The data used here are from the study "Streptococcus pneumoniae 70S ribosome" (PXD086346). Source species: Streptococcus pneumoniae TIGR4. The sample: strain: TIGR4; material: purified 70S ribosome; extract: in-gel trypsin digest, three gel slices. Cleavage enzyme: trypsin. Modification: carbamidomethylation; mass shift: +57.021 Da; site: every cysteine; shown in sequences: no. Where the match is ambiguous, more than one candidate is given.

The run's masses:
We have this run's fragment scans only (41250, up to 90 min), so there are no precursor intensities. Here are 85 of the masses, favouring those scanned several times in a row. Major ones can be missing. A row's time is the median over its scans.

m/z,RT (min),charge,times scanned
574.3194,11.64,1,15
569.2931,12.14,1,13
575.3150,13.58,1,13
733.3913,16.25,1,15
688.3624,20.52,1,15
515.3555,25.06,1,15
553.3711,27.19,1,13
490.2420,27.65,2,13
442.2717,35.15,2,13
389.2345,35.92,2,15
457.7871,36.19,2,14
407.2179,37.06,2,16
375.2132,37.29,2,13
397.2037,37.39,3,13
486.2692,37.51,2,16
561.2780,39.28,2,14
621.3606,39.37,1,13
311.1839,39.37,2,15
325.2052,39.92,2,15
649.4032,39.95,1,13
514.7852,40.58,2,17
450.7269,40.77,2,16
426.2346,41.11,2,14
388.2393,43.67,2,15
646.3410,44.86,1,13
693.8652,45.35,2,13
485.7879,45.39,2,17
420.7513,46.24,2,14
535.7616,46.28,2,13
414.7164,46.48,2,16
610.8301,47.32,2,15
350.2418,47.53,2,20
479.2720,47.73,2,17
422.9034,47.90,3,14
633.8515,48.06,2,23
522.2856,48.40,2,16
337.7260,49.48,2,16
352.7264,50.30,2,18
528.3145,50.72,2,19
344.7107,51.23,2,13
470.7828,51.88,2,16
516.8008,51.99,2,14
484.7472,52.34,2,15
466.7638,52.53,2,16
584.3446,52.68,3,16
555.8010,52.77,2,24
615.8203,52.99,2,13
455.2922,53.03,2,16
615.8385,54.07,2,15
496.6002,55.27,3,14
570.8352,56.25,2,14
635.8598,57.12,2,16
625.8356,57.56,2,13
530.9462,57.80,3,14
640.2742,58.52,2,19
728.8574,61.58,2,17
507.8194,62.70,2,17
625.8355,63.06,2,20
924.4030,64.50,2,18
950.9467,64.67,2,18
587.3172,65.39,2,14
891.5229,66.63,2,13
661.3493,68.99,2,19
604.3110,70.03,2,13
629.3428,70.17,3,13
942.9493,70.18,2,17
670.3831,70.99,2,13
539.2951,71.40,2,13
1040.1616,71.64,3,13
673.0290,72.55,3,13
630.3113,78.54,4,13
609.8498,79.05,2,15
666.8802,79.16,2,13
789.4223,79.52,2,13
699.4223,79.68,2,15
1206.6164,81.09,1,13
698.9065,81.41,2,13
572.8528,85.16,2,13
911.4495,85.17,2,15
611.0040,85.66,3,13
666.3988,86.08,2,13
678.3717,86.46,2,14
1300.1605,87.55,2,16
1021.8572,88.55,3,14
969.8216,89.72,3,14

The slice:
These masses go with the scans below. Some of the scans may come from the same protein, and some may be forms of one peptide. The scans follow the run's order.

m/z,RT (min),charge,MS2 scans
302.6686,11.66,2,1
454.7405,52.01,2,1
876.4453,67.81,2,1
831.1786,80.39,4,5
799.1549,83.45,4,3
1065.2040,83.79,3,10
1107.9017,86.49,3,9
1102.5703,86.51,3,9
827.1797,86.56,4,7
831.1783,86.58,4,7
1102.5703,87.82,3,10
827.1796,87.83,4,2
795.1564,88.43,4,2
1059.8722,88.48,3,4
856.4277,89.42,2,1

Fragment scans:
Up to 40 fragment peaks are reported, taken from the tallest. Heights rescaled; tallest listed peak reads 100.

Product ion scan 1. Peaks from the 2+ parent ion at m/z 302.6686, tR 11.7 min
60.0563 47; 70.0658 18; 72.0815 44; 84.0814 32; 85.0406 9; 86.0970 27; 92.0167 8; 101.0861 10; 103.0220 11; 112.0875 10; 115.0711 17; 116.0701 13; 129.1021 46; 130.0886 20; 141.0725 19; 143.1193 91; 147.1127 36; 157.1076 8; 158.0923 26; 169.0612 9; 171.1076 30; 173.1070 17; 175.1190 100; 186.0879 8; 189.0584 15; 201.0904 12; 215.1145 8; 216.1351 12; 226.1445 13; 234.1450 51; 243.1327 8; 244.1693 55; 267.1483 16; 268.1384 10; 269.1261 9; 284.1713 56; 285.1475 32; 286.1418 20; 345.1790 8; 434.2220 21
Fragment annotation: -
Putative peptide: no peptide assigned

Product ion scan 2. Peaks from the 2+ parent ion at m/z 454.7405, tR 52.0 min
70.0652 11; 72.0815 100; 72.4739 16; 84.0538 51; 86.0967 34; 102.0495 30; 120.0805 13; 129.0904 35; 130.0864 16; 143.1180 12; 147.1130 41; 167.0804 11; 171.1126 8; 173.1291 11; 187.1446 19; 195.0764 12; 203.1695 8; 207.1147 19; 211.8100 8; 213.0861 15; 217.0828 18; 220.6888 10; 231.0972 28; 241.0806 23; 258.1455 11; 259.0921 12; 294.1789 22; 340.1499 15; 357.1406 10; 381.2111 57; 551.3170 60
Fragment annotation:
mz,ion
147.1130,y1
294.1789,y2
381.2111,y3
551.3170,y5
259.0921,b2
130.0864,y1-NH3
241.0806,b2-H2O
340.1499,b3-H2O
231.0972,a2
143.1180,int(GL-CO)
171.1126,int(GL)
258.1455,int(GLS)
72.0815,imm(V)
86.0967,imm(L/I)
120.0805,imm(F)
Putative peptide: EEVGLSFK (0.99)
Source protein: Diadenylate cyclase (ybbP, A0A4J1Y2N8)

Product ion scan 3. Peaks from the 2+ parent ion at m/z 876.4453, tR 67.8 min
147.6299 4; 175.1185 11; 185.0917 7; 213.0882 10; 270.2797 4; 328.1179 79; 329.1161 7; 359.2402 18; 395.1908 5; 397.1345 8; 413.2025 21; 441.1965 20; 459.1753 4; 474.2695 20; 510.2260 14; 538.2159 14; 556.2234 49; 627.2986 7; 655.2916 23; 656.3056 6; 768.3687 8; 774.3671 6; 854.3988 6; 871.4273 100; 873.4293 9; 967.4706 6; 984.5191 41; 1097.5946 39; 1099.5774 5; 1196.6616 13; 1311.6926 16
Fragment annotation:
mz,ion
175.1185,y1
359.2402,y3
474.2695,y4
774.3671,y7
871.4273,y8
984.5191,y9
1097.5946,y10
1196.6616,y11
1311.6926,y12
213.0882,b2
328.1179,b3
441.1965,b4
556.2234,b5
655.2916,b6
768.3687,b7
854.3988,y8-NH3
967.4706,y9-NH3
538.2159,b5-H2O
185.0917,a2
413.2025,a4
627.2986,a6
459.1753,int(DDID)
Putative peptide: PDDIDVIIPANDDAIR (0.99)
Source protein: Small ribosomal subunit protein uS2 (rpsB, Q97N56)

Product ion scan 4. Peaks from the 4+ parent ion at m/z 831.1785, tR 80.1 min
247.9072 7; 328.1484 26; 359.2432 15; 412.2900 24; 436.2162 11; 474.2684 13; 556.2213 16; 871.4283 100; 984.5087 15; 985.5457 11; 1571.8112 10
Compared with scan 3, this peptide measures about 1569.81 Da heavier. Recurring here: scan 3's y3, y4, y8 and y9.
Fragment annotation:
mz,ion
359.2432,y3
474.2684,y4
871.4283,y8
436.2162,y8^2
984.5087,y9
412.2900,b4
556.2213,int(PDDID)
Putative peptide: KLGIPVVAM[Oxidation]VDTNTDPDDIDVIIPANDDAIR (0.60)
Source protein: Small ribosomal subunit protein uS2 (rpsB, Q97N56), if the peptide is right

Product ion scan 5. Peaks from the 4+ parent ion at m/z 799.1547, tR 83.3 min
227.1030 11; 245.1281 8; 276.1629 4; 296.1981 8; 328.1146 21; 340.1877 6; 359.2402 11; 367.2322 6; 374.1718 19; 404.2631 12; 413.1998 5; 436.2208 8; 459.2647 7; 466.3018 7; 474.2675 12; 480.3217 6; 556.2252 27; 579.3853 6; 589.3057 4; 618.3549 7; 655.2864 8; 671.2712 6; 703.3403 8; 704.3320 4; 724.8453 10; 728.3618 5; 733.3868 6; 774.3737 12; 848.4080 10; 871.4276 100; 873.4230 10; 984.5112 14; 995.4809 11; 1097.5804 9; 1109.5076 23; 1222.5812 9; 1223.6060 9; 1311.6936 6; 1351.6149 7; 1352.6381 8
Relative to scan 3, this peptide measures about 1441.71 Da heavier. The peaks in common include scan 3's y3, y4, y7, y8, y9, y10 and y12.
Fragment annotation:
mz,ion
359.2402,y3
474.2675,y4
703.3403,y6
774.3737,y7
871.4276,y8
436.2208,y8^2
984.5112,y9
1097.5804,y10
1311.6936,y12
728.3618,y27^4
480.3217,b5
579.3853,b6
296.1981,int(PVV)
328.1146,int(DPD)
367.2322,int(GIPV)
556.2252,int(PDDID)
Putative peptide: LGIPVVAM[Oxidation]VDTNTDPDDIDVIIPANDDAIR (0.90)
Source protein: Small ribosomal subunit protein uS2 (rpsB, Q97N56)

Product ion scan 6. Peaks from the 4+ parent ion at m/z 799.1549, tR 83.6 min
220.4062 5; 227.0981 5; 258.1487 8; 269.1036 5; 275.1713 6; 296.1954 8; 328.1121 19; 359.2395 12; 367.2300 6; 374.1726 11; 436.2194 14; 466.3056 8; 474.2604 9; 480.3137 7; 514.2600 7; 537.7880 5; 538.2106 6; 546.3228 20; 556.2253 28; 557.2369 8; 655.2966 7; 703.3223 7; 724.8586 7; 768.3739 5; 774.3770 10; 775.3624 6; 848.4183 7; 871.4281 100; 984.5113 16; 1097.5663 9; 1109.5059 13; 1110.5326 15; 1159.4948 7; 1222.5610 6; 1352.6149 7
The same precursor as scan 5 and at about the same time. The peaks in common include scan 5's b5, y3, y4, y7, y8, y8^2 and y9.
Fragment annotation:
mz,ion
359.2395,y3
474.2604,y4
774.3770,y7
871.4281,y8
436.2194,y8^2
984.5113,y9
480.3137,b5
296.1954,int(PVV)
328.1121,int(DPD)
556.2253,int(PDDID)
655.2966,int(PDDIDV)
Putative peptide: LGIPVVAM[Oxidation]VDTNTDPDDIDVIIPANDDAIR (0.60)
Source protein: Small ribosomal subunit protein uS2 (rpsB, Q97N56), if the peptide is right

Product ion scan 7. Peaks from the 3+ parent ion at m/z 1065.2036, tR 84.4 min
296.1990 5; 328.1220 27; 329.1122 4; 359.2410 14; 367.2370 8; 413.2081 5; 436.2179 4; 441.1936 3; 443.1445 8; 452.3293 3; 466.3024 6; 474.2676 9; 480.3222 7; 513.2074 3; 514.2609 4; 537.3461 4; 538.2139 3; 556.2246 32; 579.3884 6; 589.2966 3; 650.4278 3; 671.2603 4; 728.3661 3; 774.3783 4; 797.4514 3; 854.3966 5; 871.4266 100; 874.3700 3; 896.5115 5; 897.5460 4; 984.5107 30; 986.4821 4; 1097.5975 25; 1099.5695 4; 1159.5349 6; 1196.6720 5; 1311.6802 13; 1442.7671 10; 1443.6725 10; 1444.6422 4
The same neutral mass as scan 5, at another charge. Shared peaks include scan 5's y3, y4, y7, y8, y8^2, y9, y10 and y12.
Fragment annotation:
mz,ion
359.2410,y3
474.2676,y4
589.2966,y5
774.3783,y7
871.4266,y8
436.2179,y8^2
984.5107,y9
1097.5975,y10
1196.6720,y11
1311.6802,y12
480.3222,b5
579.3884,b6
650.4278,b7
797.4514,b8
854.3966,y8-NH3
296.1990,int(PVV)
367.2370,int(GIPV)
443.1445,int(DPDD)
556.2246,int(PDDID)
Putative peptide: LGIPVVAM[Oxidation]VDTNTDPDDIDVIIPANDDAIR (0.90)
Source protein: Small ribosomal subunit protein uS2 (rpsB, Q97N56)

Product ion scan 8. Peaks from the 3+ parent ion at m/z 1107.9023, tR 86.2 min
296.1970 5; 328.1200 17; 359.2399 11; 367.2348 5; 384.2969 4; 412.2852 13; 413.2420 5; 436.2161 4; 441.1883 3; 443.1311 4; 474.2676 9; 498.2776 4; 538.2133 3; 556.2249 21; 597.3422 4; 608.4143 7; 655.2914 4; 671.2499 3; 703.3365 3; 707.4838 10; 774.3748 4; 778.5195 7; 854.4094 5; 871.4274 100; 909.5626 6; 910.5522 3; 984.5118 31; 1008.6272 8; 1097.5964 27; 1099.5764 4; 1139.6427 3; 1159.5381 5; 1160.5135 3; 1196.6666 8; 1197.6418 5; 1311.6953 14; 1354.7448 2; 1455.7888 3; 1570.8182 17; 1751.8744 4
Against scan 5, the neutral mass is about 128.10 Da heavier. Recurring here: that scan's y4, y6, y7, y8, y8^2, y9, y10 and y12. Moved by the same mass: scan 5's b5 to 608.4143 (b6 here), b6 to 707.4838 (b7 here).
Fragment annotation:
mz,ion
359.2399,y3
474.2676,y4
703.3365,y6
774.3748,y7
871.4274,y8
436.2161,y8^2
984.5118,y9
1097.5964,y10
1196.6666,y11
1311.6953,y12
1751.8744,y16
608.4143,b6
707.4838,b7
778.5195,b8
1139.6427,b11
1354.7448,b13
1455.7888,b14
1570.8182,b15
854.4094,y8-NH3
296.1970,b6-NH3^2
367.2348,int(GIPV)
556.2249,int(PDDID)
655.2914,int(PDDIDV)
Putative peptide: KLGIPVVAM[Oxidation]VDTNTDPDDIDVIIPANDDAIR (0.99)
Source protein: Small ribosomal subunit protein uS2 (rpsB, Q97N56)

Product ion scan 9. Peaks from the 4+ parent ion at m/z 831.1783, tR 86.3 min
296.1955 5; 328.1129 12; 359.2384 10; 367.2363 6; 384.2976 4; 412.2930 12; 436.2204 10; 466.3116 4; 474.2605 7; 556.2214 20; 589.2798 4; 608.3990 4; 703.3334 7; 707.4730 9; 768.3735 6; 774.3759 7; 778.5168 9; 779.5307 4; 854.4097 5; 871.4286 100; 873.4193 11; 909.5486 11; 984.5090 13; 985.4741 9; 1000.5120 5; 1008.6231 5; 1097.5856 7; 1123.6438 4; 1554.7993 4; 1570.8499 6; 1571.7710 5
The same neutral mass as scan 8, in a different charge state and at about the same time. Recurring here: scan 8's y3, y4, y6, y7, y8, y8^2, y9 and y10.
Fragment annotation:
mz,ion
359.2384,y3
474.2605,y4
703.3334,y6
774.3759,y7
871.4286,y8
436.2204,y8^2
984.5090,y9
1097.5856,y10
412.2930,b4
707.4730,b7
778.5168,b8
854.4097,y8-NH3
296.1955,b6-NH3^2
384.2976,a4
328.1129,int(DPD)
367.2363,int(GIPV)
556.2214,int(PDDID)
Putative peptide: KLGIPVVAM[Oxidation]VDTNTDPDDIDVIIPANDDAIR (0.85); else KLGIPVVAMVDTNTDP[Oxidation]DDIDVIIPANDDAIR (0.05)
Localization is not certain.
Source protein: Small ribosomal subunit protein uS2 (rpsB, Q97N56)

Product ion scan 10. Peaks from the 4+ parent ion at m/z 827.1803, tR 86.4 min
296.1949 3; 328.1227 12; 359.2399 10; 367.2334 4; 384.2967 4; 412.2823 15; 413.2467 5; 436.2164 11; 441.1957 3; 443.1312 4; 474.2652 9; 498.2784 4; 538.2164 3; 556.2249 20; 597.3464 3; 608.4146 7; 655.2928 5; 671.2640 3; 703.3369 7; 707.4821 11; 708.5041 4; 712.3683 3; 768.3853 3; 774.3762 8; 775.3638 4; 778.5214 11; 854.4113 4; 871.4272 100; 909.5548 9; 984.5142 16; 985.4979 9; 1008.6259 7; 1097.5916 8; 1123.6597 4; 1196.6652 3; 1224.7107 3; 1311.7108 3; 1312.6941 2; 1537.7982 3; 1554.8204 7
Against scan 9, the neutral mass is about 15.99 Da lighter. Recurring here: that scan's y3, y4, y6, y7, y8, y8^2, y9 and y10.
Fragment annotation:
mz,ion
359.2399,y3
474.2652,y4
703.3369,y6
774.3762,y7
871.4272,y8
436.2164,y8^2
984.5142,y9
1097.5916,y10
1196.6652,y11
608.4146,b6
707.4821,b7
778.5214,b8
909.5548,b9
1008.6259,b10
1123.6597,b11
1224.7107,b12
1554.8204,b15
854.4113,y8-NH3
296.1949,b6-NH3^2
1537.7982,b15-NH3
367.2334,int(GIPV)
441.1957,int(PDDI)
498.2784,int(PVVAM)
556.2249,int(PDDID)
597.3464,int(PVVAMV)
655.2928,int(PDDIDV)
Putative peptide: KLGIPVVAMVDTNTDPDDIDVIIPANDDAIR (0.99)
Source protein: Small ribosomal subunit protein uS2 (rpsB, Q97N56)

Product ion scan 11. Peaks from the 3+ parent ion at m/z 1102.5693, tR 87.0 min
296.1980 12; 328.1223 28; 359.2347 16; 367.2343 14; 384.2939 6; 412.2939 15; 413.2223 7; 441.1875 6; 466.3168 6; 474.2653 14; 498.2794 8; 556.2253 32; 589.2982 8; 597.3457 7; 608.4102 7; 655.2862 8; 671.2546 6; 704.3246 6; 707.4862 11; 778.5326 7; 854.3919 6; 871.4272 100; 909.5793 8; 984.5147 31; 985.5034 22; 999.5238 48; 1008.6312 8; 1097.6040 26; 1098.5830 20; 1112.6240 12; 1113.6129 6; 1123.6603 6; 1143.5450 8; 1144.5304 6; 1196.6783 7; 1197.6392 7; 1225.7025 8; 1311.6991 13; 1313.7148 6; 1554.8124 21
The same neutral mass as scan 10, at another charge. Recurring here: that scan's b11, b15, y3, y4, y8, y9, y10 and y11.
Fragment annotation:
mz,ion
359.2347,y3
474.2653,y4
589.2982,y5
871.4272,y8
984.5147,y9
1097.6040,y10
1196.6783,y11
1311.6991,y12
412.2939,b4
608.4102,b6
707.4862,b7
778.5326,b8
909.5793,b9
1008.6312,b10
1123.6603,b11
1554.8124,b15
854.3919,y8-NH3
296.1980,b6-NH3^2
367.2343,int(GIPV)
498.2794,int(PVVAM)
556.2253,int(PDDID)
597.3457,int(PVVAMV)
Putative peptide: KLGIPVVAMVDTNTDPDDIDVIIPANDDAIR (0.99)
Source protein: Small ribosomal subunit protein uS2 (rpsB, Q97N56)

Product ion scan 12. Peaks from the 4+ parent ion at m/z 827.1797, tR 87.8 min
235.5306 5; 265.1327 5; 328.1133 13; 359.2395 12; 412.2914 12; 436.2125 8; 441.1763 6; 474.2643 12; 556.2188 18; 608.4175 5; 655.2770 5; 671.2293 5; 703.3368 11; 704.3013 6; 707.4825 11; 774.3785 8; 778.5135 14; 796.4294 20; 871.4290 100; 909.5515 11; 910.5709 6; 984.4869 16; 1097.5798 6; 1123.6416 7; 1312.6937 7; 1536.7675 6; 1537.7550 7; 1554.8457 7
Same precursor as scan 10. The peaks in common include that scan's b15, y3, y4, y6, y7, y8, y8^2 and y10.
Fragment annotation:
mz,ion
359.2395,y3
474.2643,y4
703.3368,y6
774.3785,y7
871.4290,y8
436.2125,y8^2
1097.5798,y10
984.4869,y18^2
412.2914,b4
608.4175,b6
707.4825,b7
778.5135,b8
909.5515,b9
1123.6416,b11
1554.8457,b15
328.1133,int(DPD)
Putative peptide: KLGIPVVAMVDTNTDPDDIDVIIPANDDAIR (0.90)
Source protein: Small ribosomal subunit protein uS2 (rpsB, Q97N56)

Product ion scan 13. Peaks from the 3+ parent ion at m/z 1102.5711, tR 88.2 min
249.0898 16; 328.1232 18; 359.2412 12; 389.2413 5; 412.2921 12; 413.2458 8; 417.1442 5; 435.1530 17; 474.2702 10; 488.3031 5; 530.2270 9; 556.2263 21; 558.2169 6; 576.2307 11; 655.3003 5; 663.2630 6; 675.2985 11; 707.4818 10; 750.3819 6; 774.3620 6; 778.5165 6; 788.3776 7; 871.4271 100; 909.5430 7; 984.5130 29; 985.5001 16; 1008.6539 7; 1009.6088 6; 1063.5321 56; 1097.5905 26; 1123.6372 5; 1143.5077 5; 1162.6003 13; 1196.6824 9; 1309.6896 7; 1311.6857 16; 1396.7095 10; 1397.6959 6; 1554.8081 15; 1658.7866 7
The same neutral mass as scan 10, in a different charge state, but 2 min later. Recurring here: that scan's b15, y3, y4, y7, y8, y9, y10 and y11.
Fragment annotation:
mz,ion
359.2412,y3
474.2702,y4
774.3620,y7
871.4271,y8
984.5130,y9
1097.5905,y10
1196.6824,y11
1311.6857,y12
412.2921,b4
707.4818,b7
778.5165,b8
909.5430,b9
1123.6372,b11
1554.8081,b15
556.2263,int(PDDID)
Putative peptide: KLGIPVVAMVDTNTDPDDIDVIIPANDDAIR (0.90)
Source protein: Small ribosomal subunit protein uS2 (rpsB, Q97N56)
Likely interfering peptide: M[Oxidation]TGEIDFSFVPSEFDVIEK, 2+, precursor 1103.52. Ions: b2 249.0898, y3 389.2413, b4 435.1530, b6 663.2630, y9 1063.5321, b10 1143.5077, y10 1162.6003, y14 1658.7866

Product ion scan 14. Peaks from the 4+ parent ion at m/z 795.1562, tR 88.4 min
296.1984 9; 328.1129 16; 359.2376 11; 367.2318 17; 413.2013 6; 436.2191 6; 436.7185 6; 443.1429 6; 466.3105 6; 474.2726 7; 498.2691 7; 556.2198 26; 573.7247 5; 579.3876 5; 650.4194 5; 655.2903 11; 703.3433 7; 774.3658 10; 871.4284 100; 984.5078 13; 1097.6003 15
Compared with scan 7, this peptide measures about 15.99 Da lighter. The peaks in common include scan 7's b7, y3, y4, y7, y8, y8^2, y9 and y10.
Fragment annotation:
mz,ion
359.2376,y3
474.2726,y4
703.3433,y6
774.3658,y7
871.4284,y8
436.2191,y8^2
984.5078,y9
1097.6003,y10
579.3876,b6
650.4194,b7
296.1984,int(PVV)
328.1129,int(DPD)
367.2318,int(GIPV)
443.1429,int(DPDD)
655.2903,int(PDDIDV)
436.7185,y8^2 M+1
Putative peptide: LGIPVVAMVDTNTDPDDIDVIIPANDDAIR (0.90)
Source protein: Small ribosomal subunit protein uS2 (rpsB, Q97N56)

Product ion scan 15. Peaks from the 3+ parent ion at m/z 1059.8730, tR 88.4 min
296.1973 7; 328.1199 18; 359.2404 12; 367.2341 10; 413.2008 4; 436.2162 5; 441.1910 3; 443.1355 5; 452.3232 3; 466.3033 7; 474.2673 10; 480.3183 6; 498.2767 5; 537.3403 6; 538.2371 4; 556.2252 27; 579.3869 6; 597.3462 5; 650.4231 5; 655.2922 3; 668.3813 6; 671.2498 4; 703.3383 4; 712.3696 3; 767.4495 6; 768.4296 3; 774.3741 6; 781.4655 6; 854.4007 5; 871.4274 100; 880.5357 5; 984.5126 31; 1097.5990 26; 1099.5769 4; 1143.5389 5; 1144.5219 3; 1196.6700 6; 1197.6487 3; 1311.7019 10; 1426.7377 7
Same neutral mass as scan 14, at another charge and at about the same time. Recurring here: scan 14's y3, y4, y6, y7, y8, y8^2, y9 and y10.
Fragment annotation:
mz,ion
359.2404,y3
474.2673,y4
703.3383,y6
774.3741,y7
871.4274,y8
436.2162,y8^2
984.5126,y9
1097.5990,y10
1196.6700,y11
480.3183,b5
579.3869,b6
650.4231,b7
781.4655,b8
880.5357,b9
1311.7019,b13
1426.7377,b14
854.4007,y8-NH3
452.3232,a5
296.1973,int(PVV)
367.2341,int(GIPV)
498.2767,int(PVVAM)
556.2252,int(PDDID)
597.3462,int(PVVAMV)
655.2922,int(PDDIDV)
Putative peptide: LGIPVVAMVDTNTDPDDIDVIIPANDDAIR (0.99)
Source protein: Small ribosomal subunit protein uS2 (rpsB, Q97N56)

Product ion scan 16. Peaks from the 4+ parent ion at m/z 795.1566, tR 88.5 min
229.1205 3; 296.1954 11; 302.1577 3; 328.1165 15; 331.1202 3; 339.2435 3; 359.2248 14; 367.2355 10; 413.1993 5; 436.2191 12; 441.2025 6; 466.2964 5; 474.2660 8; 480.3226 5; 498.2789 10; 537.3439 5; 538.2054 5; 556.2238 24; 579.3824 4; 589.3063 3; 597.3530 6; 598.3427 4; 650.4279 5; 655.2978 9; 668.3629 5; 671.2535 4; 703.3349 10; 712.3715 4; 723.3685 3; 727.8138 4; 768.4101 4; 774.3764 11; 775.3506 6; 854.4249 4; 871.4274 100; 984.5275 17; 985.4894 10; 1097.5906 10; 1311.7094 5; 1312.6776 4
Same neutral mass as scan 15, in a different charge state and at about the same time. Shared peaks include scan 15's b13, y4, y6, y7, y8, y8^2, y9 and y10.
Fragment annotation:
mz,ion
474.2660,y4
703.3349,y6
774.3764,y7
871.4274,y8
436.2191,y8^2
984.5275,y9
1097.5906,y10
480.3226,b5
579.3824,b6
650.4279,b7
1311.7094,b13
229.1205,y4-NH3^2
296.1954,int(PVV)
328.1165,int(DPD)
367.2355,int(GIPV)
441.2025,int(PDDI)
498.2789,int(PVVAM)
556.2238,int(PDDID)
655.2978,int(PDDIDV)
Putative peptide: LGIPVVAMVDTNTDPDDIDVIIPANDDAIR (0.90)
Source protein: Small ribosomal subunit protein uS2 (rpsB, Q97N56)

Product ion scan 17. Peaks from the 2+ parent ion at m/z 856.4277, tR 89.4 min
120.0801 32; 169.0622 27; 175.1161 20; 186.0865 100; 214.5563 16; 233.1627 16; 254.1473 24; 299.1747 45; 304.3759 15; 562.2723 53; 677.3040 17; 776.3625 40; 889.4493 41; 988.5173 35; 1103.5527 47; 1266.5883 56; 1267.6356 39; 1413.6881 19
Fragment annotation:
mz,ion
175.1161,y1
562.2723,y4
677.3040,y5
776.3625,y6
889.4493,y7
988.5173,y8
1103.5527,y9
1266.5883,y10
1413.6881,y11
186.0865,b2
299.1747,b3
169.0622,b2-NH3
120.0801,imm(F)
Putative peptide: ANLFYDVLVDCLNR (0.99)
Source protein: ATP synthase subunit delta (atpH, P0A2Z4)

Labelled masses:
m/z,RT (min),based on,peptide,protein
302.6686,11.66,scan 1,no label,-
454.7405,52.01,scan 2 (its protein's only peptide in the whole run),EEVGLSFK,ybbP (rests on one peptide)
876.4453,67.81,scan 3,PDDIDVIIPANDDAIR,rpsB
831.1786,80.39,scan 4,KLGIPVVAM[Oxidation]VDTNTDPDDIDVIIPANDDAIR (uncertain),"rpsB, if the peptide is right"
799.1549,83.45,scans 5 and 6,LGIPVVAM[Oxidation]VDTNTDPDDIDVIIPANDDAIR,rpsB
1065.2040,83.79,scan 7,LGIPVVAM[Oxidation]VDTNTDPDDIDVIIPANDDAIR,rpsB
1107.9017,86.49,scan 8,KLGIPVVAM[Oxidation]VDTNTDPDDIDVIIPANDDAIR,rpsB
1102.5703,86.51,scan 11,KLGIPVVAMVDTNTDPDDIDVIIPANDDAIR,rpsB
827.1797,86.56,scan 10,KLGIPVVAMVDTNTDPDDIDVIIPANDDAIR,rpsB
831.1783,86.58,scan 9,KLGIPVVAM[Oxidation]VDTNTDPDDIDVIIPANDDAIR (site uncertain),rpsB
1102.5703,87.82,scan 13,KLGIPVVAMVDTNTDPDDIDVIIPANDDAIR,rpsB
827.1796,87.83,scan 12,KLGIPVVAMVDTNTDPDDIDVIIPANDDAIR,rpsB
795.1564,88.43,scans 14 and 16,LGIPVVAMVDTNTDPDDIDVIIPANDDAIR,rpsB
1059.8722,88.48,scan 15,LGIPVVAMVDTNTDPDDIDVIIPANDDAIR,rpsB
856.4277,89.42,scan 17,ANLFYDVLVDCLNR,atpH

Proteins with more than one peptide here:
- Scans 3, 5, 7, 8, 9, 10, 11, 12, 13, 14, 15 and 16: 3 peptides of Small ribosomal subunit protein uS2 (rpsB, Q97N56). These scans cover residues 178-208 of its 259 residues. Scans 4 and 6 may belong here too.